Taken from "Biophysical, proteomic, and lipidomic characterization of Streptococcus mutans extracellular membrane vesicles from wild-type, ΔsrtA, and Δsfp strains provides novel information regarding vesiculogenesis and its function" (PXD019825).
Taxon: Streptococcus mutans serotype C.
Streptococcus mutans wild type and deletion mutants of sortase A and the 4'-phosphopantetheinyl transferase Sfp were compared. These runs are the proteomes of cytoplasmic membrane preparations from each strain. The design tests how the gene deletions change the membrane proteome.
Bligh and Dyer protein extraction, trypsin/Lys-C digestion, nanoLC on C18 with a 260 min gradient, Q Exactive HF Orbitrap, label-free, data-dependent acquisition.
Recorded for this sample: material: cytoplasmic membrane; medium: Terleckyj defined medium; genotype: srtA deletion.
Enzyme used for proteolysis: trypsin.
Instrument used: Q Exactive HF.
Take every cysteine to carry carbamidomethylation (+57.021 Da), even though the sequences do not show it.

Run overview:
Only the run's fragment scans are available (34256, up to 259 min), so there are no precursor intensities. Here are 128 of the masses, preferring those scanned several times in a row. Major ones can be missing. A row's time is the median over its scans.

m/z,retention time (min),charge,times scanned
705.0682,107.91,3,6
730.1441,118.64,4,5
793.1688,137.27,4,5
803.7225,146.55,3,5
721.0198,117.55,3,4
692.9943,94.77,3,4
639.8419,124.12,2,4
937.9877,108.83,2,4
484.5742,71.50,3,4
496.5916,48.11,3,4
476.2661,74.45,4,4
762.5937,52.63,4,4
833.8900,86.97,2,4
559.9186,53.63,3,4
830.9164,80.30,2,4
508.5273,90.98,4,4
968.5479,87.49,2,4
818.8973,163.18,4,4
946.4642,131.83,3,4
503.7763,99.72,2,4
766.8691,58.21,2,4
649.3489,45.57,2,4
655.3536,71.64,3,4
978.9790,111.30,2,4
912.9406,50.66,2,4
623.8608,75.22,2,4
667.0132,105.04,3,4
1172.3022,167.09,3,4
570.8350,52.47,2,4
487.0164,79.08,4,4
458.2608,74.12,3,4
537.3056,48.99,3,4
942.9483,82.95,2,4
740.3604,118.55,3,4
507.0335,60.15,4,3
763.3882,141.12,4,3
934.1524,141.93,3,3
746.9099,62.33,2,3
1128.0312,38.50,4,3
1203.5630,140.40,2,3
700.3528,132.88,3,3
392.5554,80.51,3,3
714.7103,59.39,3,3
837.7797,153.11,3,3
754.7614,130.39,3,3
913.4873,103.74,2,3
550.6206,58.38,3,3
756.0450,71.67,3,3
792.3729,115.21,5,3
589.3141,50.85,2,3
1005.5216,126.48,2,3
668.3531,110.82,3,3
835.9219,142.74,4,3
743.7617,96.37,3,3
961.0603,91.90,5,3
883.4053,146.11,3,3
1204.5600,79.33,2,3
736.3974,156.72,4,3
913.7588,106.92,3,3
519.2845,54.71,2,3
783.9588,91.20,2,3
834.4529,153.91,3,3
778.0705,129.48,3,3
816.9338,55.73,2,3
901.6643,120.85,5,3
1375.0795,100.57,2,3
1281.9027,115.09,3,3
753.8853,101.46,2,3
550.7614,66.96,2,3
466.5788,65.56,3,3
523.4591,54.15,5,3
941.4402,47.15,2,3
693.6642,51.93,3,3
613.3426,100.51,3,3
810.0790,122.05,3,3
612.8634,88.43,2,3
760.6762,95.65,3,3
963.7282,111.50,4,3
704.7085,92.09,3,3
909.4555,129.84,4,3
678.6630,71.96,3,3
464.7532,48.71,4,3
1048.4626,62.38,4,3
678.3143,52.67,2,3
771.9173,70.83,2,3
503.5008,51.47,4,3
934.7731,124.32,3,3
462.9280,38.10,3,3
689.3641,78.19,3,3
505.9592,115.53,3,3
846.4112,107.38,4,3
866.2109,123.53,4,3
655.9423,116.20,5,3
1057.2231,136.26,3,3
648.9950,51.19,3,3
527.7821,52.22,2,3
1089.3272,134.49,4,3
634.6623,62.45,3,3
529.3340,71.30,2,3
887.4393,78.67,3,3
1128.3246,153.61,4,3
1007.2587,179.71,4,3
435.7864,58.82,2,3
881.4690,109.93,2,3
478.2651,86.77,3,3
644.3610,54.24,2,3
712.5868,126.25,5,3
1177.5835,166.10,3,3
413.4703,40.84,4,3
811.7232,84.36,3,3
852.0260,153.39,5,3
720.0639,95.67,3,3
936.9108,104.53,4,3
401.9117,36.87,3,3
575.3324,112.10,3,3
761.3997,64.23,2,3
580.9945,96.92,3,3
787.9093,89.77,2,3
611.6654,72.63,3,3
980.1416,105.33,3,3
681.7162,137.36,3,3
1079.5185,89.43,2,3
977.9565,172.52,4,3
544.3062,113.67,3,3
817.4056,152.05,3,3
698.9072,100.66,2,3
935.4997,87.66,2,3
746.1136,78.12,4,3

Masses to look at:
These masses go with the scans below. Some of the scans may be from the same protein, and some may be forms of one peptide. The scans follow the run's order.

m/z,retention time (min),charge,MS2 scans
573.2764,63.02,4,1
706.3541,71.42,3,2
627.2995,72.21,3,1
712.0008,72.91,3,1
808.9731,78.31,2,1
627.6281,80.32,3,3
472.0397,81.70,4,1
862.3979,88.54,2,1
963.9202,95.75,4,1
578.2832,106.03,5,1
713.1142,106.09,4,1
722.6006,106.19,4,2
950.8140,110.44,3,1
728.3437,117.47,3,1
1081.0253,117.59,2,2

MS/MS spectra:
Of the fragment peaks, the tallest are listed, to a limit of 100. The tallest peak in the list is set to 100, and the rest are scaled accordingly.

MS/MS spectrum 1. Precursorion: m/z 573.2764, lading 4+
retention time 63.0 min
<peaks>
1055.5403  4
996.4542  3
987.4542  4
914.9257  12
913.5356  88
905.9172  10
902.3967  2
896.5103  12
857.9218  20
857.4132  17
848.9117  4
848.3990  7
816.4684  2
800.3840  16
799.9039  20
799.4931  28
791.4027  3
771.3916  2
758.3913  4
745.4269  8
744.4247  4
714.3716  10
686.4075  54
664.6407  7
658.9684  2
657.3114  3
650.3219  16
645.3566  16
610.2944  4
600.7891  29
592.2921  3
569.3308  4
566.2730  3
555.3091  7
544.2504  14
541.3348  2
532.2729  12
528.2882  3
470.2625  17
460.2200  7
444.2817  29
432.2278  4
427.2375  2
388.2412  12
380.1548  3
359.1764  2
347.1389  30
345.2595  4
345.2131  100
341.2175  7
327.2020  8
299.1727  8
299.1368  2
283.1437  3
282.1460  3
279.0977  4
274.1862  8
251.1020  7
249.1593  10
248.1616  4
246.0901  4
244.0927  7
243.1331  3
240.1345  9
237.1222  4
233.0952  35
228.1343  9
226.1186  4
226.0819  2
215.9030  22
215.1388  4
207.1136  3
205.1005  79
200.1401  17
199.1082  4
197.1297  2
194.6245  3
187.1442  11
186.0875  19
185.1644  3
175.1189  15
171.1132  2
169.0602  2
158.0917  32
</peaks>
Plausible peptides:
1. NAIYDN(+0.98)GNKVLSYYGNDGRR (high)
Source protein: Glucosyltransferase-SI (gtfC, P13470)
Identified fragments: 158.0917: a2, 169.0602: b2-NH3, 175.1189: y1, 186.0875: b2, 194.6245: y3²⁺, 243.1331: y4-H2O²⁺, 282.1460: b3-NH3, 299.1727: b3, 388.2412: y3, 544.2504: y9²⁺, 600.7891: y10²⁺, 610.2944: y16³⁺, 650.3219: y11²⁺, 657.3114: y6-NH3, 664.6407: y17³⁺, 714.3716: y12²⁺, 771.3916: y13²⁺, 791.4027: y14-NH3²⁺, 799.9039: y14²⁺, 800.3840: b14-NH3²⁺, 848.3990: y15-H2O²⁺, 848.9117: y15-NH3²⁺, 857.4132: y15²⁺, 857.9218: y15²⁺ 13C, 905.9172: y16-H2O²⁺, 914.9257: y16²⁺, 987.4542: y17-H2O²⁺, 996.4542: y17²⁺

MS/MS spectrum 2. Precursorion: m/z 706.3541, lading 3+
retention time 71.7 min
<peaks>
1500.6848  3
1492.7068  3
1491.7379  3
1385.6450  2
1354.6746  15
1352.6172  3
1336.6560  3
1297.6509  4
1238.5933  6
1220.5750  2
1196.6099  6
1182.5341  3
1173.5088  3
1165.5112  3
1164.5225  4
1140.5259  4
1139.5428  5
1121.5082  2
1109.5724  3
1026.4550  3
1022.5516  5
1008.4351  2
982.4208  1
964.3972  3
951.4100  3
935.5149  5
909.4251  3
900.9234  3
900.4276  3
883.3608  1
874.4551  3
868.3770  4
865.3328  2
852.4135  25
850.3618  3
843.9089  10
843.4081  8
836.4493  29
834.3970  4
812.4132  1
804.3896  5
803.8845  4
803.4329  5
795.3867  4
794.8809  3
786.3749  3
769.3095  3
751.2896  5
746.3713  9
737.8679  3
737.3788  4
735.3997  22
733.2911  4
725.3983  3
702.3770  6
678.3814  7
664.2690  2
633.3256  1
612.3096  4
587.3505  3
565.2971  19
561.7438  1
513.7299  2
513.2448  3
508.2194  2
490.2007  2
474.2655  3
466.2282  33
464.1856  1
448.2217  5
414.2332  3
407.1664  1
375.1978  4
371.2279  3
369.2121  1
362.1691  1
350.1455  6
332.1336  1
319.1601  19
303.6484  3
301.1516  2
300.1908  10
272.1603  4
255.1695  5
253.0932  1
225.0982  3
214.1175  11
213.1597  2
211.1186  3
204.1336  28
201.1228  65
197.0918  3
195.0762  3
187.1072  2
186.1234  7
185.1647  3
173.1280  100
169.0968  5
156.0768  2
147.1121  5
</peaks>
Plausible peptides:
1. SLVNPN(+0.98)HGTSSSVTGLVFDGK (high)
Source protein: Glucosyltransferase-SI (gtfC, P13470)
Identified fragments: 147.1121: y1, 173.1280: a2, 185.1647: int(LV-CO), 186.1234: y2-H2O, 187.1072: y2-NH3, 201.1228: b2, 204.1336: y2, 213.1597: int(LV), 214.1175: int(VN), 225.0982: int(N(+0.98)H-CO), 253.0932: int(N(+0.98)H), 272.1603: int(TGL), 300.1908: b3, 301.1516: y3-H2O, 319.1601: y3, 350.1455: int(PN(+0.98)H), 362.1691: int(VFD), 371.2279: int(VTGL), 407.1664: int(PN(+0.98)HG), 414.2332: b4, 448.2217: y4-H2O, 464.1856: int(NPN(+0.98)H), 466.2282: y4, 565.2971: y5, 678.3814: y6, 735.3997: y7, 746.3713: y15²⁺, 794.8809: y16-H2O²⁺, 795.3867: y16-H2O²⁺ 13C, 803.8845: y16²⁺, 804.3896: y16²⁺ 13C, 836.4493: y8, 843.4081: y17-H2O²⁺, 843.9089: y17-H2O²⁺ 13C, 852.4135: y17²⁺, 900.4276: y18-H2O²⁺, 900.9234: y18-NH3²⁺, 909.4251: y18²⁺, 935.5149: y9, 1022.5516: y10, 1109.5724: y11, 1164.5225: b12-H2O, 1165.5112: b12-NH3, 1182.5341: b12, 1196.6099: y12, 1297.6509: y13, 1354.6746: y14, 1491.7379: y15

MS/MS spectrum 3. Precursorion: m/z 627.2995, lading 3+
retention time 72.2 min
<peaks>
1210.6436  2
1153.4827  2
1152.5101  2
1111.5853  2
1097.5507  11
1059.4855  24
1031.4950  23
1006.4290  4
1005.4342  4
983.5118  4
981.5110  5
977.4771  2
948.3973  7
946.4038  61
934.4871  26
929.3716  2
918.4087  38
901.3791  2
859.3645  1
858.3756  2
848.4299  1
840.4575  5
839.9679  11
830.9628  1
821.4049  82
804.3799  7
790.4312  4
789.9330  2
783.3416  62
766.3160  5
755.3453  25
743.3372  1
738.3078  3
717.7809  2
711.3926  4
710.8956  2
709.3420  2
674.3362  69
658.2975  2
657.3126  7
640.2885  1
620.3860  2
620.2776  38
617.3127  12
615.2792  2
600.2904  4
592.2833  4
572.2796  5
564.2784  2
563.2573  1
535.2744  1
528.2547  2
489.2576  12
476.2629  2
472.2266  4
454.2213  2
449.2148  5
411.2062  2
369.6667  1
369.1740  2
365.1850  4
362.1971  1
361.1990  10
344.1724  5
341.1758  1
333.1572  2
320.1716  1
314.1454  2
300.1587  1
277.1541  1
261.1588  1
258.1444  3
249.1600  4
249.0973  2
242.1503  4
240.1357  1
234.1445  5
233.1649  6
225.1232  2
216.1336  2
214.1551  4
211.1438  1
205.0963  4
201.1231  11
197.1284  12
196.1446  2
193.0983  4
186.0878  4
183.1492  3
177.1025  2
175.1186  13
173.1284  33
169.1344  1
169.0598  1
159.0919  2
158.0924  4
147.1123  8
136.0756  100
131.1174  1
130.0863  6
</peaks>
Plausible peptides:
1. RYENGYYLFGQQWR (high)
Source protein: Glucosyltransferase-SI (gtfC, P13470)
Identified fragments: 136.0756: imm(Y), 158.0924: y1-NH3, 159.0919: imm(W), 175.1186: y1, 177.1025: int(FG-CO), 186.0878: int(GQ), 205.0963: int(FG), 233.1649: int(LF-CO), 249.1600: int(YL-CO), 261.1588: int(LF), 277.1541: int(YL), 314.1454: int(GQQ), 320.1716: b2, 333.1572: int(FGQ), 344.1724: y2-NH3, 361.1990: y2, 411.2062: y6²⁺, 449.2148: b3, 472.2266: y3-NH3, 489.2576: y3, 563.2573: b4, 592.2833: a5, 600.2904: y4-NH3, 617.3127: y4, 620.2776: b5, 657.3126: y5-NH3, 674.3362: y5, 755.3453: a6, 766.3160: b6-NH3, 783.3416: b6, 804.3799: y6-NH3, 821.4049: y6, 918.4087: a7, 929.3716: b7-NH3, 934.4871: y7, 946.4038: b7, 1031.4950: a8, 1059.4855: b8, 1097.5507: y8
Further peaks fit a co-eluting peptide: QLGYQHFFDQSYMSK (3+), giving 147.1123: y1, 234.1445: y2, 242.1503: b2, 365.1850: y3, 615.2792: y5, 743.3372: y6, 1005.4342: y8

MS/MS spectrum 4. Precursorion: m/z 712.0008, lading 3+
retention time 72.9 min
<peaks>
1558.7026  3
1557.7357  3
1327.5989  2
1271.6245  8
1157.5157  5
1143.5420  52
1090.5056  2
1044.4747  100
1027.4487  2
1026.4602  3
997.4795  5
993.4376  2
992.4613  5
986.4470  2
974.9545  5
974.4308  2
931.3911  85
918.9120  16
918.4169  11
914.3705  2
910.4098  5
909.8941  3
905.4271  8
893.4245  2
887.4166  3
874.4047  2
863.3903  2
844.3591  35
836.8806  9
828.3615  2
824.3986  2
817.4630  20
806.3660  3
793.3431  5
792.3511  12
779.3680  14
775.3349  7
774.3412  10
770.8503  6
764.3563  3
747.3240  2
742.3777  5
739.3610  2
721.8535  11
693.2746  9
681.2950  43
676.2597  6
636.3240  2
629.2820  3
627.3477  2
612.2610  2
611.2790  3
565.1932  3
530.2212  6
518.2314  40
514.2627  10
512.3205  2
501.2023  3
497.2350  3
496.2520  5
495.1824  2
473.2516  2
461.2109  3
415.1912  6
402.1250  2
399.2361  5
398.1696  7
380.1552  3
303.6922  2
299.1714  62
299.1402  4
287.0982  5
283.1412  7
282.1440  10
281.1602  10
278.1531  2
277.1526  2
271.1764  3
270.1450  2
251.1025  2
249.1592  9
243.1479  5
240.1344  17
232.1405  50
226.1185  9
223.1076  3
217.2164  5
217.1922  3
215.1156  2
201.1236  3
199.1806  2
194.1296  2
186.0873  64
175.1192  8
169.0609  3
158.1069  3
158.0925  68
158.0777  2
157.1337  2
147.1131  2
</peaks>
Against scan 1, the neutral mass is about 156.10 Da lighter. The peaks in common include that scan's b2, b3 and y1. Shifted by that mass, divided by the ion's charge: that scan's y3 to 232.1405 (y2 here), y12²⁺ to 636.3240 (y11²⁺ here), y14²⁺ to 721.8535 (y13²⁺ here), y15²⁺ to 779.3680 (y14²⁺ here), y16²⁺ to 836.8806 (y15²⁺ here).
Plausible peptides:
1. NAIYDN(+0.98)GNKVLSYYGNDGR (high)
Source protein: Glucosyltransferase-SI (gtfC, P13470)
Identified fragments: 158.0925: a2, 169.0609: b2-NH3, 175.1192: y1, 186.0873: b2, 201.1236: int(LS), 215.1156: y2-NH3, 223.1076: int(SY-CO), 232.1405: y2, 249.1592: int(IY-CO), 251.1025: int(SY), 271.1764: a3, 277.1526: int(IY), 281.1602: b3-H2O, 282.1440: b3-NH3, 287.0982: int(N(+0.98)GN), 299.1714: b3, 399.2361: int(GNKV), 402.1250: int(DN(+0.98)GN), 415.1912: int(N(+0.98)GNK), 461.2109: y4, 501.2023: y5-NH3, 518.2314: y5, 636.3240: y11²⁺, 681.2950: y6, 721.8535: y13²⁺, 770.8503: y14-NH3²⁺, 779.3680: y14²⁺, 828.3615: y15-NH3²⁺, 836.8806: y15²⁺, 844.3591: y7, 909.8941: y16-NH3²⁺, 914.3705: y8-NH3, 918.4169: y16²⁺, 918.9120: y16²⁺ 13C, 931.3911: y8, 974.9545: y17²⁺, 1026.4602: y9-H2O, 1027.4487: y9-NH3, 1044.4747: y9, 1143.5420: y10, 1557.7357: y14

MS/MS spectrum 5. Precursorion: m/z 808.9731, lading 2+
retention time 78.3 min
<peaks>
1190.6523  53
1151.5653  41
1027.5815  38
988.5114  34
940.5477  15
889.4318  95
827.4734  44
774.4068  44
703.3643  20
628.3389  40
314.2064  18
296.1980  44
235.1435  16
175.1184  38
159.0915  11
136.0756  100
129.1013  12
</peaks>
Plausible peptides:
1. LSLLYSLAKPLNQ(+0.98)R (fairly high)
2. LSLLYSLAKPLN(+0.98)QR (very low)
The fragments leave the site open.
Source protein: Glucosyltransferase-SI (gtfC, P13470)
Identified fragments, taking the likeliest candidate: 136.0756: imm(Y), 175.1184: y1, 296.1980: b3-H2O, 314.2064: b3, 628.3389: y5, 827.4734: y7, 940.5477: y8, 1027.5815: y9, 1190.6523: y10

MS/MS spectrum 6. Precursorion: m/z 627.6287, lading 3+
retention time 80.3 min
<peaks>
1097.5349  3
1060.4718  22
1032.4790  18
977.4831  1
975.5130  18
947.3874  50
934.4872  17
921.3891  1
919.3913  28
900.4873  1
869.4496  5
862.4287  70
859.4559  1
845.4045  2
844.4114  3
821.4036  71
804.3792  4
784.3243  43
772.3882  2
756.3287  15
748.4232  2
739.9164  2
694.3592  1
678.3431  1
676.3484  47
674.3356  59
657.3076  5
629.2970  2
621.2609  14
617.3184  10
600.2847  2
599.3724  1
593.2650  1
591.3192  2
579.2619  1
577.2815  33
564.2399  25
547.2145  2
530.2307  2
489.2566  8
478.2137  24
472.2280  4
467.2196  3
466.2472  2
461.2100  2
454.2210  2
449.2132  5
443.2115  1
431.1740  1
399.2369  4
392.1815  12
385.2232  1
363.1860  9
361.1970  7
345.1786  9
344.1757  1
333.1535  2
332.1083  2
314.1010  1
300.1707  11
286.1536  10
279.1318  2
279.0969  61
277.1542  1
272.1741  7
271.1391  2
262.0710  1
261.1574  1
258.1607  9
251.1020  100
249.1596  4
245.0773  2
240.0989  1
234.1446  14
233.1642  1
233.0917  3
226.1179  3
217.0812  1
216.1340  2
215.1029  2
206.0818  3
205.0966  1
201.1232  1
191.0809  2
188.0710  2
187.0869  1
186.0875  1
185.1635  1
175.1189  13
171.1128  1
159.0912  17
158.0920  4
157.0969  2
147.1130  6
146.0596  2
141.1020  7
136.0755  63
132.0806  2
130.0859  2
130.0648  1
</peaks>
Against scan 3, the neutral mass is about 0.99 Da heavier. Shared peaks include that scan's b3, y1, y2, y3, y4, y5, y6 and y7. Shifted by that mass: scan 3's b4 to 564.2399, b5 to 621.2609, b6 to 784.3243, b7 to 947.3874, b8 to 1060.4718.
Plausible peptides:
1. RYEN(+0.98)GYYLFGQQWR (high)
Source protein: Glucosyltransferase-SI (gtfC, P13470)
Identified fragments: 136.0755: imm(Y), 158.0920: y1-NH3, 159.0912: imm(W), 175.1189: y1, 186.0875: int(GQ), 205.0966: int(FG), 217.0812: int(EN(+0.98)-CO), 233.1642: int(LF-CO), 245.0773: int(EN(+0.98)), 249.1596: int(YL-CO), 261.1574: int(LF), 277.1542: int(YL), 333.1535: int(FGQ), 361.1970: y2, 449.2132: b3, 461.2100: int(FGQQ), 472.2280: y3-NH3, 489.2566: y3, 547.2145: b4-NH3, 564.2399: b4, 593.2650: a5, 600.2847: y4-NH3, 617.3184: y4, 621.2609: b5, 657.3076: y5-NH3, 674.3356: y5, 756.3287: a6, 784.3243: b6, 804.3792: y6-NH3, 821.4036: y6, 919.3913: a7, 934.4872: y7, 947.3874: b7, 1032.4790: a8, 1060.4718: b8

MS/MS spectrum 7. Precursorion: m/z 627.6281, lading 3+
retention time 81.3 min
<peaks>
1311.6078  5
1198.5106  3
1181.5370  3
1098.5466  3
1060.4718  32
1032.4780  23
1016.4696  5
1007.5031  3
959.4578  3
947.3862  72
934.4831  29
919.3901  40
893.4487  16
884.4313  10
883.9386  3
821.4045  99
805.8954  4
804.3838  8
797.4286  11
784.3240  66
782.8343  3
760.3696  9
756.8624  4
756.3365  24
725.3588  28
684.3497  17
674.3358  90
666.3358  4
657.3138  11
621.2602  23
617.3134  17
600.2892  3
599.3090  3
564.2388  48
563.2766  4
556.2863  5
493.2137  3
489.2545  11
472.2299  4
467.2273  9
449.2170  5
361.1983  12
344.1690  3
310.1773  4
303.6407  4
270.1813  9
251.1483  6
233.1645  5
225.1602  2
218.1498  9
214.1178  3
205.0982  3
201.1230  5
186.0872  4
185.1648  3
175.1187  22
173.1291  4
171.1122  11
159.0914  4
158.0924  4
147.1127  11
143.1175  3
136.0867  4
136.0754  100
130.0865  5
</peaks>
Same precursor as scan 6. Shared peaks include that scan's b8, y1, y2, y3, y4, y5, y6 and y7.
Plausible peptides:
1. RYEN(+0.98)GYYLFGQQWR (high)
Source protein: Glucosyltransferase-SI (gtfC, P13470)
Identified fragments: 136.0754: imm(Y), 158.0924: y1-NH3, 159.0914: imm(W), 175.1187: y1, 186.0872: int(GQ), 205.0982: int(FG), 344.1690: y2-NH3, 361.1983: y2, 449.2170: b3, 472.2299: y3-NH3, 489.2545: y3, 564.2388: b4, 600.2892: y4-NH3, 617.3134: y4, 621.2602: b5, 657.3138: y5-NH3, 674.3358: y5, 784.3240: b6, 804.3838: y6-NH3, 821.4045: y6, 919.3901: a7, 934.4831: y7, 947.3862: b7, 1032.4780: a8, 1060.4718: b8

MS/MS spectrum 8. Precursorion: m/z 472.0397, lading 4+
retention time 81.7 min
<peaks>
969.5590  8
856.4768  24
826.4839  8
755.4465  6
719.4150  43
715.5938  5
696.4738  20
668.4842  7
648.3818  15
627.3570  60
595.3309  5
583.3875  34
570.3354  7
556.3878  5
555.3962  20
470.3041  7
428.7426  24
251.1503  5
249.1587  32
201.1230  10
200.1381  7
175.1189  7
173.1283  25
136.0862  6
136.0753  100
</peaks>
Plausible peptides:
1. LRLSLLYSLAKPLNQR (fairly high)
Source protein: Glucosyltransferase-SI (gtfC, P13470)
Identified fragments: 136.0753: imm(Y), 173.1283: int(LS-CO), 175.1189: y1, 200.1381: int(AK), 201.1230: int(LS), 470.3041: b4, 555.3962: a5, 583.3875: b5, 595.3309: y10²⁺, 627.3570: y5, 696.4738: b6, 755.4465: y6, 826.4839: y7
Further peaks fit a co-eluting peptide: YIAVLHAFNLVR (3+), giving 648.3818: y5, 719.4150: y6, 856.4768: y7, 969.5590: y8

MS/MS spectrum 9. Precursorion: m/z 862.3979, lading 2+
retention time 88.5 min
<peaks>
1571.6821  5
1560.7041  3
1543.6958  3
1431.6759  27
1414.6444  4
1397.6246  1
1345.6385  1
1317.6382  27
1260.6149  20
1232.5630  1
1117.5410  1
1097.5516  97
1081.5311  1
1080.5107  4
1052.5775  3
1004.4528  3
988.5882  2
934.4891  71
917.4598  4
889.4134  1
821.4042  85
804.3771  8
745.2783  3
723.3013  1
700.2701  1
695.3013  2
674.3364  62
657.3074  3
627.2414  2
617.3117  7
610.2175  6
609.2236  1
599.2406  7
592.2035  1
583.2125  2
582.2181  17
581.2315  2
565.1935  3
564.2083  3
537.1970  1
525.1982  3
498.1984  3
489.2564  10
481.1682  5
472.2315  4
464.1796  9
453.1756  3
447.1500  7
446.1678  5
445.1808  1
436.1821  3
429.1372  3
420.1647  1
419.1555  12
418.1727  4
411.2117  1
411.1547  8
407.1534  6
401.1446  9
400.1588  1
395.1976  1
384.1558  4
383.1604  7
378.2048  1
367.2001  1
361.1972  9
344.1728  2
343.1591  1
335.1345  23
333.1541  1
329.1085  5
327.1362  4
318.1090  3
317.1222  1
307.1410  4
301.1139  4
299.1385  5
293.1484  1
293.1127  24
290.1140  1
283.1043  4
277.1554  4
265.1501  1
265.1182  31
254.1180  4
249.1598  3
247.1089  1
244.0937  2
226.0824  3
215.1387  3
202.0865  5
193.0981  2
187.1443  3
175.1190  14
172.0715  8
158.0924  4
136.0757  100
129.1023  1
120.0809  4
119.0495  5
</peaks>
Relative to scan 3, the neutral mass is about 156.10 Da lighter. The peaks in common include that scan's y1, y2, y3, y4, y5, y6, y7 and y8. Shifted by that mass: scan 3's b3 to 293.1127 (b2 here), b4 to 407.1534 (b3 here), b5 to 464.1796 (b4 here), b6 to 627.2414 (b5 here).
Plausible peptides:
1. YENGYYLFGQQWR (high)
Source protein: Glucosyltransferase-SI (gtfC, P13470)
Identified fragments: 120.0809: imm(F), 136.0757: imm(Y), 158.0924: y1-NH3, 172.0715: int(NG), 175.1190: y1, 226.0824: int(EN-H2O), 244.0937: int(EN), 249.1598: int(YL-CO), 265.1182: a2, 277.1554: int(YL), 283.1043: int(ENG-H2O), 293.1127: b2, 299.1385: int(YY-CO), 301.1139: int(ENG), 327.1362: int(YY), 333.1541: int(FGQ), 335.1345: int(NGY), 344.1728: y2-NH3, 361.1972: y2, 384.1558: int(GYY), 407.1534: b3, 436.1821: a4, 446.1678: b4-H2O, 447.1500: b4-NH3, 464.1796: b4, 472.2315: y3-NH3, 489.2564: y3, 498.1984: int(NGYY), 609.2236: b5-H2O, 610.2175: b5-NH3, 617.3117: y4, 627.2414: b5, 657.3074: y5-NH3, 674.3364: y5, 804.3771: y6-NH3, 821.4042: y6, 917.4598: y7-NH3, 934.4891: y7, 1097.5516: y8, 1260.6149: y9, 1317.6382: y10, 1414.6444: y11-NH3, 1431.6759: y11, 1543.6958: y12-NH3

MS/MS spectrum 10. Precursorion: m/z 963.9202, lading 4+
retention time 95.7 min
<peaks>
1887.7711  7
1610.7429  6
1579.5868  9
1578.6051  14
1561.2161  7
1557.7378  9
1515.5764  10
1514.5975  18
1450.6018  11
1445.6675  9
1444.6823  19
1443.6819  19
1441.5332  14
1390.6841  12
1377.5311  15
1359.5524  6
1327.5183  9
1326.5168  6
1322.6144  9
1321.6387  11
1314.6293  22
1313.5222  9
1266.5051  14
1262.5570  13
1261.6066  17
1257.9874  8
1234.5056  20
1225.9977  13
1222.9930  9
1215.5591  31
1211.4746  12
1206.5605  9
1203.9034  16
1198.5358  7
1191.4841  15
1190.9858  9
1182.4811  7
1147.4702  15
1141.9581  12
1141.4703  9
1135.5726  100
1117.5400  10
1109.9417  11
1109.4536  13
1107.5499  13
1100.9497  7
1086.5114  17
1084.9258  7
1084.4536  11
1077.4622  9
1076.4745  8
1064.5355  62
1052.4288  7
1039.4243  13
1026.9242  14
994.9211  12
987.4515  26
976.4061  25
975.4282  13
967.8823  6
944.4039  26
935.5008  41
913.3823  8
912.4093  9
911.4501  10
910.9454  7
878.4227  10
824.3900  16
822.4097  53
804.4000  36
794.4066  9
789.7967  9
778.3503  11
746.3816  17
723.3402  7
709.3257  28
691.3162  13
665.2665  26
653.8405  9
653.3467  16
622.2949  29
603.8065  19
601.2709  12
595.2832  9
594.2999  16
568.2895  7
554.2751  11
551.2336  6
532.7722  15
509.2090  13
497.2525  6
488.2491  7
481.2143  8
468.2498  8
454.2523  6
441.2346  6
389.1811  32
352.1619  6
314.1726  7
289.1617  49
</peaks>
Plausible peptides:
1. AANDHLSILEAWSYNDTPYLHDDGDNM(+15.99)INM(+15.99)DNR (high)
Source protein: Glucosyltransferase-SI (gtfC, P13470)
Identified fragments: 289.1617: y2, 314.1726: int(LEA), 468.2498: b9²⁺, 481.2143: a5, 509.2090: b5, 532.7722: b10²⁺, 568.2895: b11²⁺, 594.2999: a6, 601.2709: y5-CH4SO, 622.2949: b6, 665.2665: y5, 691.3162: b7-H2O, 709.3257: b7, 778.3503: y6, 789.7967: y13²⁺, 804.4000: b8-H2O, 822.4097: b8, 935.5008: b9, 944.4039: y16-CH4SO²⁺, 967.8823: y16-NH3²⁺, 975.4282: y8-CH4SO, 976.4061: y16²⁺, 994.9211: y17-CH4SO²⁺, 1026.9242: y17²⁺, 1039.4243: y8, 1064.5355: b10, 1109.4536: y19-CH4SO²⁺, 1135.5726: b11, 1141.4703: y19²⁺, 1190.9858: y20-CH4SO²⁺, 1191.4841: y20-CH4SO²⁺ 13C, 1206.5605: b21²⁺, 1211.4746: y10, 1222.9930: y20²⁺, 1234.5056: y21-CH4SO²⁺, 1257.9874: y21-NH3²⁺, 1266.5051: y21²⁺, 1321.6387: b12, 1326.5168: y11, 1327.5183: y11 13C, 1359.5524: y22²⁺, 1377.5311: y12-CH4SO, 1390.6841: b13-H2O, 1441.5332: y12, 1514.5975: y13-CH4SO, 1578.6051: y13

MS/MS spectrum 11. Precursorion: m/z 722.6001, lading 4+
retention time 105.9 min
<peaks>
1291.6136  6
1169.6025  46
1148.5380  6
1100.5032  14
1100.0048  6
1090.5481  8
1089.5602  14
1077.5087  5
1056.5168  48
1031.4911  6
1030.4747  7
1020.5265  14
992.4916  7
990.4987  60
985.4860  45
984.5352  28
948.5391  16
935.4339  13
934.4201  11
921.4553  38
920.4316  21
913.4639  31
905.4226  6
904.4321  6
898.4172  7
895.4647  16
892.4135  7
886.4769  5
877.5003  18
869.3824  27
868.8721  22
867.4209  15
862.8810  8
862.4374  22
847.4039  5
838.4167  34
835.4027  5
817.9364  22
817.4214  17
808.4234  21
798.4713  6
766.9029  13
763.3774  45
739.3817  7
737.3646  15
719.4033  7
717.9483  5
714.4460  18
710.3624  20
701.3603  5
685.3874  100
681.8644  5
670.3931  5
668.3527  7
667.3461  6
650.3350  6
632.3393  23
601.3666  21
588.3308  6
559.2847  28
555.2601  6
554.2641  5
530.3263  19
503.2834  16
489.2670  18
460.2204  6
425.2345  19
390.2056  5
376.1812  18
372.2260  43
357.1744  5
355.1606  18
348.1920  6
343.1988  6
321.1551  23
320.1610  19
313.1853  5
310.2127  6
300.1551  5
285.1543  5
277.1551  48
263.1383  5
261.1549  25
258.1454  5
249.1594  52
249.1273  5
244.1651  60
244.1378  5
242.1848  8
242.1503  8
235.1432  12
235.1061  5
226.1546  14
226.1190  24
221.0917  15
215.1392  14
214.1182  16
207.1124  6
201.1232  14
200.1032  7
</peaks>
Plausible peptides: none found

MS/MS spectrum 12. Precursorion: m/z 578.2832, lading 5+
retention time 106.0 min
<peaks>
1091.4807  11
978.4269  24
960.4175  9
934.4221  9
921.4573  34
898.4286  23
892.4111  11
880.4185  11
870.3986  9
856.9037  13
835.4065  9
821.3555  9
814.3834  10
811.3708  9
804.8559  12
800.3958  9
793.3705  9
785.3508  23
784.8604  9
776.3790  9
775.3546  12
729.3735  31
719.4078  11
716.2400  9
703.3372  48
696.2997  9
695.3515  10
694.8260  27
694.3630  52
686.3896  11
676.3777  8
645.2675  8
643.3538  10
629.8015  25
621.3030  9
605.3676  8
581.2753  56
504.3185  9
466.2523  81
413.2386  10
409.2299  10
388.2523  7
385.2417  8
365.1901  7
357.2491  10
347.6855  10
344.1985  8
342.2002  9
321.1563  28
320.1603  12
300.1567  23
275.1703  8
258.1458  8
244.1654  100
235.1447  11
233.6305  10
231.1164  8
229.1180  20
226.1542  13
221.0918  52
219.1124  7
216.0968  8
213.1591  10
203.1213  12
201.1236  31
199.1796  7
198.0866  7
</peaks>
Plausible peptides:
1. GAGYVLKDQATNTYFSLVSDNTFLPK with a potassium ion in place of a proton (+37.956 Da); the site is not settled (low)
Source protein: Glucosyltransferase-SI (gtfC, P13470), if the peptide is right
Identified fragments: 226.1542: y2-H2O, 244.1654: y2, 320.1603: int(GYV), 357.2491: y3, 504.3185: y4, 605.3676: y5, 621.3030: y11-NH3²⁺, 629.8015: y11²⁺, 694.8260: y12-NH3²⁺, 703.3372: y12²⁺, 719.4078: y6, 776.3790: y20³⁺, 784.8604: y13²⁺, 835.4065: y14²⁺, 892.4111: y15²⁺, 934.4221: y16-NH3²⁺, 1091.4807: y19-NH3²⁺

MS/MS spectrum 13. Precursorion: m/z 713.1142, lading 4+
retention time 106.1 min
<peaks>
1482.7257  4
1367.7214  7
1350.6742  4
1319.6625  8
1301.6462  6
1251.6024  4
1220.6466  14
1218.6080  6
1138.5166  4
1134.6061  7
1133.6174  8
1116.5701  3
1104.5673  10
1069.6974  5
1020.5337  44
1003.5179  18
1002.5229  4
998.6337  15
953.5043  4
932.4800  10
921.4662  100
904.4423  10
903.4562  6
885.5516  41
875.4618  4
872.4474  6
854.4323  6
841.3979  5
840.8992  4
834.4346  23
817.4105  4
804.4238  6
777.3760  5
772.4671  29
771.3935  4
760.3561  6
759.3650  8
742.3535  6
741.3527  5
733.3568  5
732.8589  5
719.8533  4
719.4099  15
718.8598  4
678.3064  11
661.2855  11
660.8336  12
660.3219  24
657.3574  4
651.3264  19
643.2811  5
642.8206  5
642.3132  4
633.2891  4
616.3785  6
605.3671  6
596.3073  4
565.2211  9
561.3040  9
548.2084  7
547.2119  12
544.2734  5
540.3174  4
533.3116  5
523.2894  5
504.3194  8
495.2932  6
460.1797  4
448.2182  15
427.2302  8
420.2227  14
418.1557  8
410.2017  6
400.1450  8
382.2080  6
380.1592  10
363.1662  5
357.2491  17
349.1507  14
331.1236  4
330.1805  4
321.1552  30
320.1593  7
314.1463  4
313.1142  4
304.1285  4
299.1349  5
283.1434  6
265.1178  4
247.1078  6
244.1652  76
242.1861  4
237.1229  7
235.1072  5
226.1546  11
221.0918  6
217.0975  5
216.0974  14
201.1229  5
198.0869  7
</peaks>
Plausible peptides:
1. GAGYVLKDQATNTYFSLVSDNTFLPK (high)
Source protein: Glucosyltransferase-SI (gtfC, P13470)
Identified fragments: 198.0869: int(TN-H2O), 201.1229: int(SL), 216.0974: int(TN), 217.0975: int(FS-H2O), 221.0918: int(GY), 226.1546: y2-H2O, 235.1072: int(FS), 237.1229: int(TY-CO), 242.1861: int(LK), 244.1652: y2, 247.1078: int(TY-H2O), 265.1178: int(TY), 313.1142: int(DNT-H2O), 320.1593: int(GYV), 321.1552: a4, 331.1236: int(DNT), 349.1507: b4, 357.2491: y3, 363.1662: int(NTF), 418.1557: int(SDNT), 420.2227: a5, 448.2182: b5, 504.3194: y4, 533.3116: a6, 544.2734: b11-NH3²⁺, 561.3040: b6, 605.3671: y5, 651.3264: b13-H2O²⁺, 719.4099: y6, 732.8589: b14-H2O²⁺, 733.3568: b14-NH3²⁺, 804.4238: b8, 817.4105: y7-NH3, 834.4346: y7, 903.4562: y8-H2O, 904.4423: y8-NH3, 921.4662: y8, 932.4800: b9, 1002.5229: y9-H2O, 1003.5179: b10, 1020.5337: y9, 1104.5673: b11, 1133.6174: y10, 1218.6080: b12, 1220.6466: y11, 1301.6462: b13-H2O, 1319.6625: b13, 1367.7214: y12, 1482.7257: b14

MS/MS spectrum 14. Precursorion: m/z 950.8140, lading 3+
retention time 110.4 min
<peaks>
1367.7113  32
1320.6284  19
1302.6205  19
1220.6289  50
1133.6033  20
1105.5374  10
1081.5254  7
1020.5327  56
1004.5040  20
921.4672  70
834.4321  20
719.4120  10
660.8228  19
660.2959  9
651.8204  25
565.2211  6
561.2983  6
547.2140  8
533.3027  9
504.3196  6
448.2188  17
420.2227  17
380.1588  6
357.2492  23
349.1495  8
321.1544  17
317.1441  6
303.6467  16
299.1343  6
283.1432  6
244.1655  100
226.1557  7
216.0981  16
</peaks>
Compared with scan 13, the neutral mass is about 0.99 Da heavier. Recurring here: that scan's y4, y6, y7, y8, y9, y10, y11 and y12. Shifted by that mass: that scan's b10 to 1004.5040, b11 to 1105.5374, b13 to 1320.6284.
Plausible peptides:
1. GAGYVLKDQ(+0.98)ATNTYFSLVSDNTFLPK (fairly high)
Source protein: Glucosyltransferase-SI (gtfC, P13470)
Identified fragments: 216.0981: int(TN), 226.1557: y2-H2O, 244.1655: y2, 299.1343: int(TNT-H2O), 317.1441: int(TNT), 321.1544: a4, 349.1495: b4, 357.2492: y3, 420.2227: a5, 448.2188: b5, 504.3196: y4, 533.3027: a6, 561.2983: b6, 651.8204: b13-H2O²⁺, 660.8228: b13²⁺, 719.4120: y6, 834.4321: y7, 921.4672: y8, 1004.5040: b10, 1020.5327: y9, 1081.5254: y19²⁺, 1105.5374: b11, 1133.6033: y10, 1220.6289: y11, 1302.6205: b13-H2O, 1320.6284: b13, 1367.7113: y12

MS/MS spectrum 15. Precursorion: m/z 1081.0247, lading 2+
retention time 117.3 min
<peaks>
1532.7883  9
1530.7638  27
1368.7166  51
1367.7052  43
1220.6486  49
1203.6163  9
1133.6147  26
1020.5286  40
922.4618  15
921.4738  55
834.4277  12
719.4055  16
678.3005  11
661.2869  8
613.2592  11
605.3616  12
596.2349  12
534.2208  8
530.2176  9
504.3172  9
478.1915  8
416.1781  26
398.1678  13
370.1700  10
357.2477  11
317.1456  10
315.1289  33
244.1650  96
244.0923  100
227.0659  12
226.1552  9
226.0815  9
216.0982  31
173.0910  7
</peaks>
Relative to scan 13, the neutral mass is about 688.39 Da lighter. Recurring here: scan 13's y5, y6, y7, y8, y9, y10, y11 and y12. Moved by the same mass: that scan's b9 to 244.0923 (b2 here), b10 to 315.1289 (b3 here), b11 to 416.1781 (b4 here), b12 to 530.2176 (b5 here).
Plausible peptides:
1. DQATNTYFSLVSDNTFLPK (high)
Source protein: Glucosyltransferase-SI (gtfC, P13470)
Identified fragments: 173.0910: int(AT), 216.0982: a2, 226.0815: b2-H2O, 226.1552: y2-H2O, 227.0659: b2-NH3, 244.0923: b2, 244.1650: y2, 315.1289: b3, 317.1456: int(TNT), 357.2477: y3, 398.1678: b4-H2O, 416.1781: b4, 478.1915: int(DNTF), 504.3172: y4, 530.2176: b5, 605.3616: y5, 613.2592: b6-H2O, 719.4055: y6, 834.4277: y7, 921.4738: y8, 1020.5286: y9, 1133.6147: y10, 1203.6163: y11-NH3, 1220.6486: y11, 1367.7052: y12, 1368.7166: y12 13C, 1530.7638: y13

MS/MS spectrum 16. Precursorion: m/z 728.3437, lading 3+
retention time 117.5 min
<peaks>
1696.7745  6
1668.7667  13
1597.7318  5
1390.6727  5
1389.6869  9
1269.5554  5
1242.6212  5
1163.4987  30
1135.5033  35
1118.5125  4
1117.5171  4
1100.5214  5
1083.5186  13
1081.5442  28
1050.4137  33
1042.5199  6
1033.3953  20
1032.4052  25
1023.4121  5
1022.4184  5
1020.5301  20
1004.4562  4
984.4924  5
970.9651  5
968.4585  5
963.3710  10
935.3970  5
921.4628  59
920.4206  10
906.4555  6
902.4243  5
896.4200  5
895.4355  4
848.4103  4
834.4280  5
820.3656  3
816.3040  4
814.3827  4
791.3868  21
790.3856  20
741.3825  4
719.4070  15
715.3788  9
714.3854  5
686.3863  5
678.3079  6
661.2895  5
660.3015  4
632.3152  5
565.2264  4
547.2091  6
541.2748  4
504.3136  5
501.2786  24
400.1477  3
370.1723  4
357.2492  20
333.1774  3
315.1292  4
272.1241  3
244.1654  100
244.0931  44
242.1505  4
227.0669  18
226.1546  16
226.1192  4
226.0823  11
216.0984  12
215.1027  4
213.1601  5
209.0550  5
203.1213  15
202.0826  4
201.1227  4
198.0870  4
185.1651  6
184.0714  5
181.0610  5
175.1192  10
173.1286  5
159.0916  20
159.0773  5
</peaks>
Plausible peptides: no peptide assigned

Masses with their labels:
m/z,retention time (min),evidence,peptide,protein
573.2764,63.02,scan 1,NAIYDN(+0.98)GNKVLSYYGNDGRR,gtfC
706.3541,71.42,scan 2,SLVNPN(+0.98)HGTSSSVTGLVFDGK,gtfC
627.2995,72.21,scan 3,RYENGYYLFGQQWR,gtfC
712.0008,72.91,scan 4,NAIYDN(+0.98)GNKVLSYYGNDGR,gtfC
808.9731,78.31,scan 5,LSLLYSLAKPLNQ(+0.98)R (site uncertain),gtfC
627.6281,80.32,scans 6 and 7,RYEN(+0.98)GYYLFGQQWR,gtfC
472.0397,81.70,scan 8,LRLSLLYSLAKPLNQR,gtfC
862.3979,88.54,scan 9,YENGYYLFGQQWR,gtfC
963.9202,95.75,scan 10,AANDHLSILEAWSYNDTPYLHDDGDNM(+15.99)INM(+15.99)DNR,gtfC
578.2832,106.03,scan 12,GAGYVLKDQATNTYFSLVSDNTFLPK with a potassium ion in place of a proton (+37.956 Da) (unlocalised) (only a guess),"gtfC, if the peptide is right"
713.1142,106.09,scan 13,GAGYVLKDQATNTYFSLVSDNTFLPK,gtfC
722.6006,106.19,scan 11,unlabelled,-
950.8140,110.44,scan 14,GAGYVLKDQ(+0.98)ATNTYFSLVSDNTFLPK,gtfC
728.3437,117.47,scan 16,unlabelled,-
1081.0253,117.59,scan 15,DQATNTYFSLVSDNTFLPK,gtfC

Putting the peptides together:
- Scans 1, 2, 3, 4, 5, 6, 7, 8, 9, 10, 13, 14 and 15: 10 peptides of Glucosyltransferase-SI (gtfC, P13470). These scans cover residues 506-554, 1057-1103 and 1158-1190 of its 1455 residues. Scan 12 may belong here too.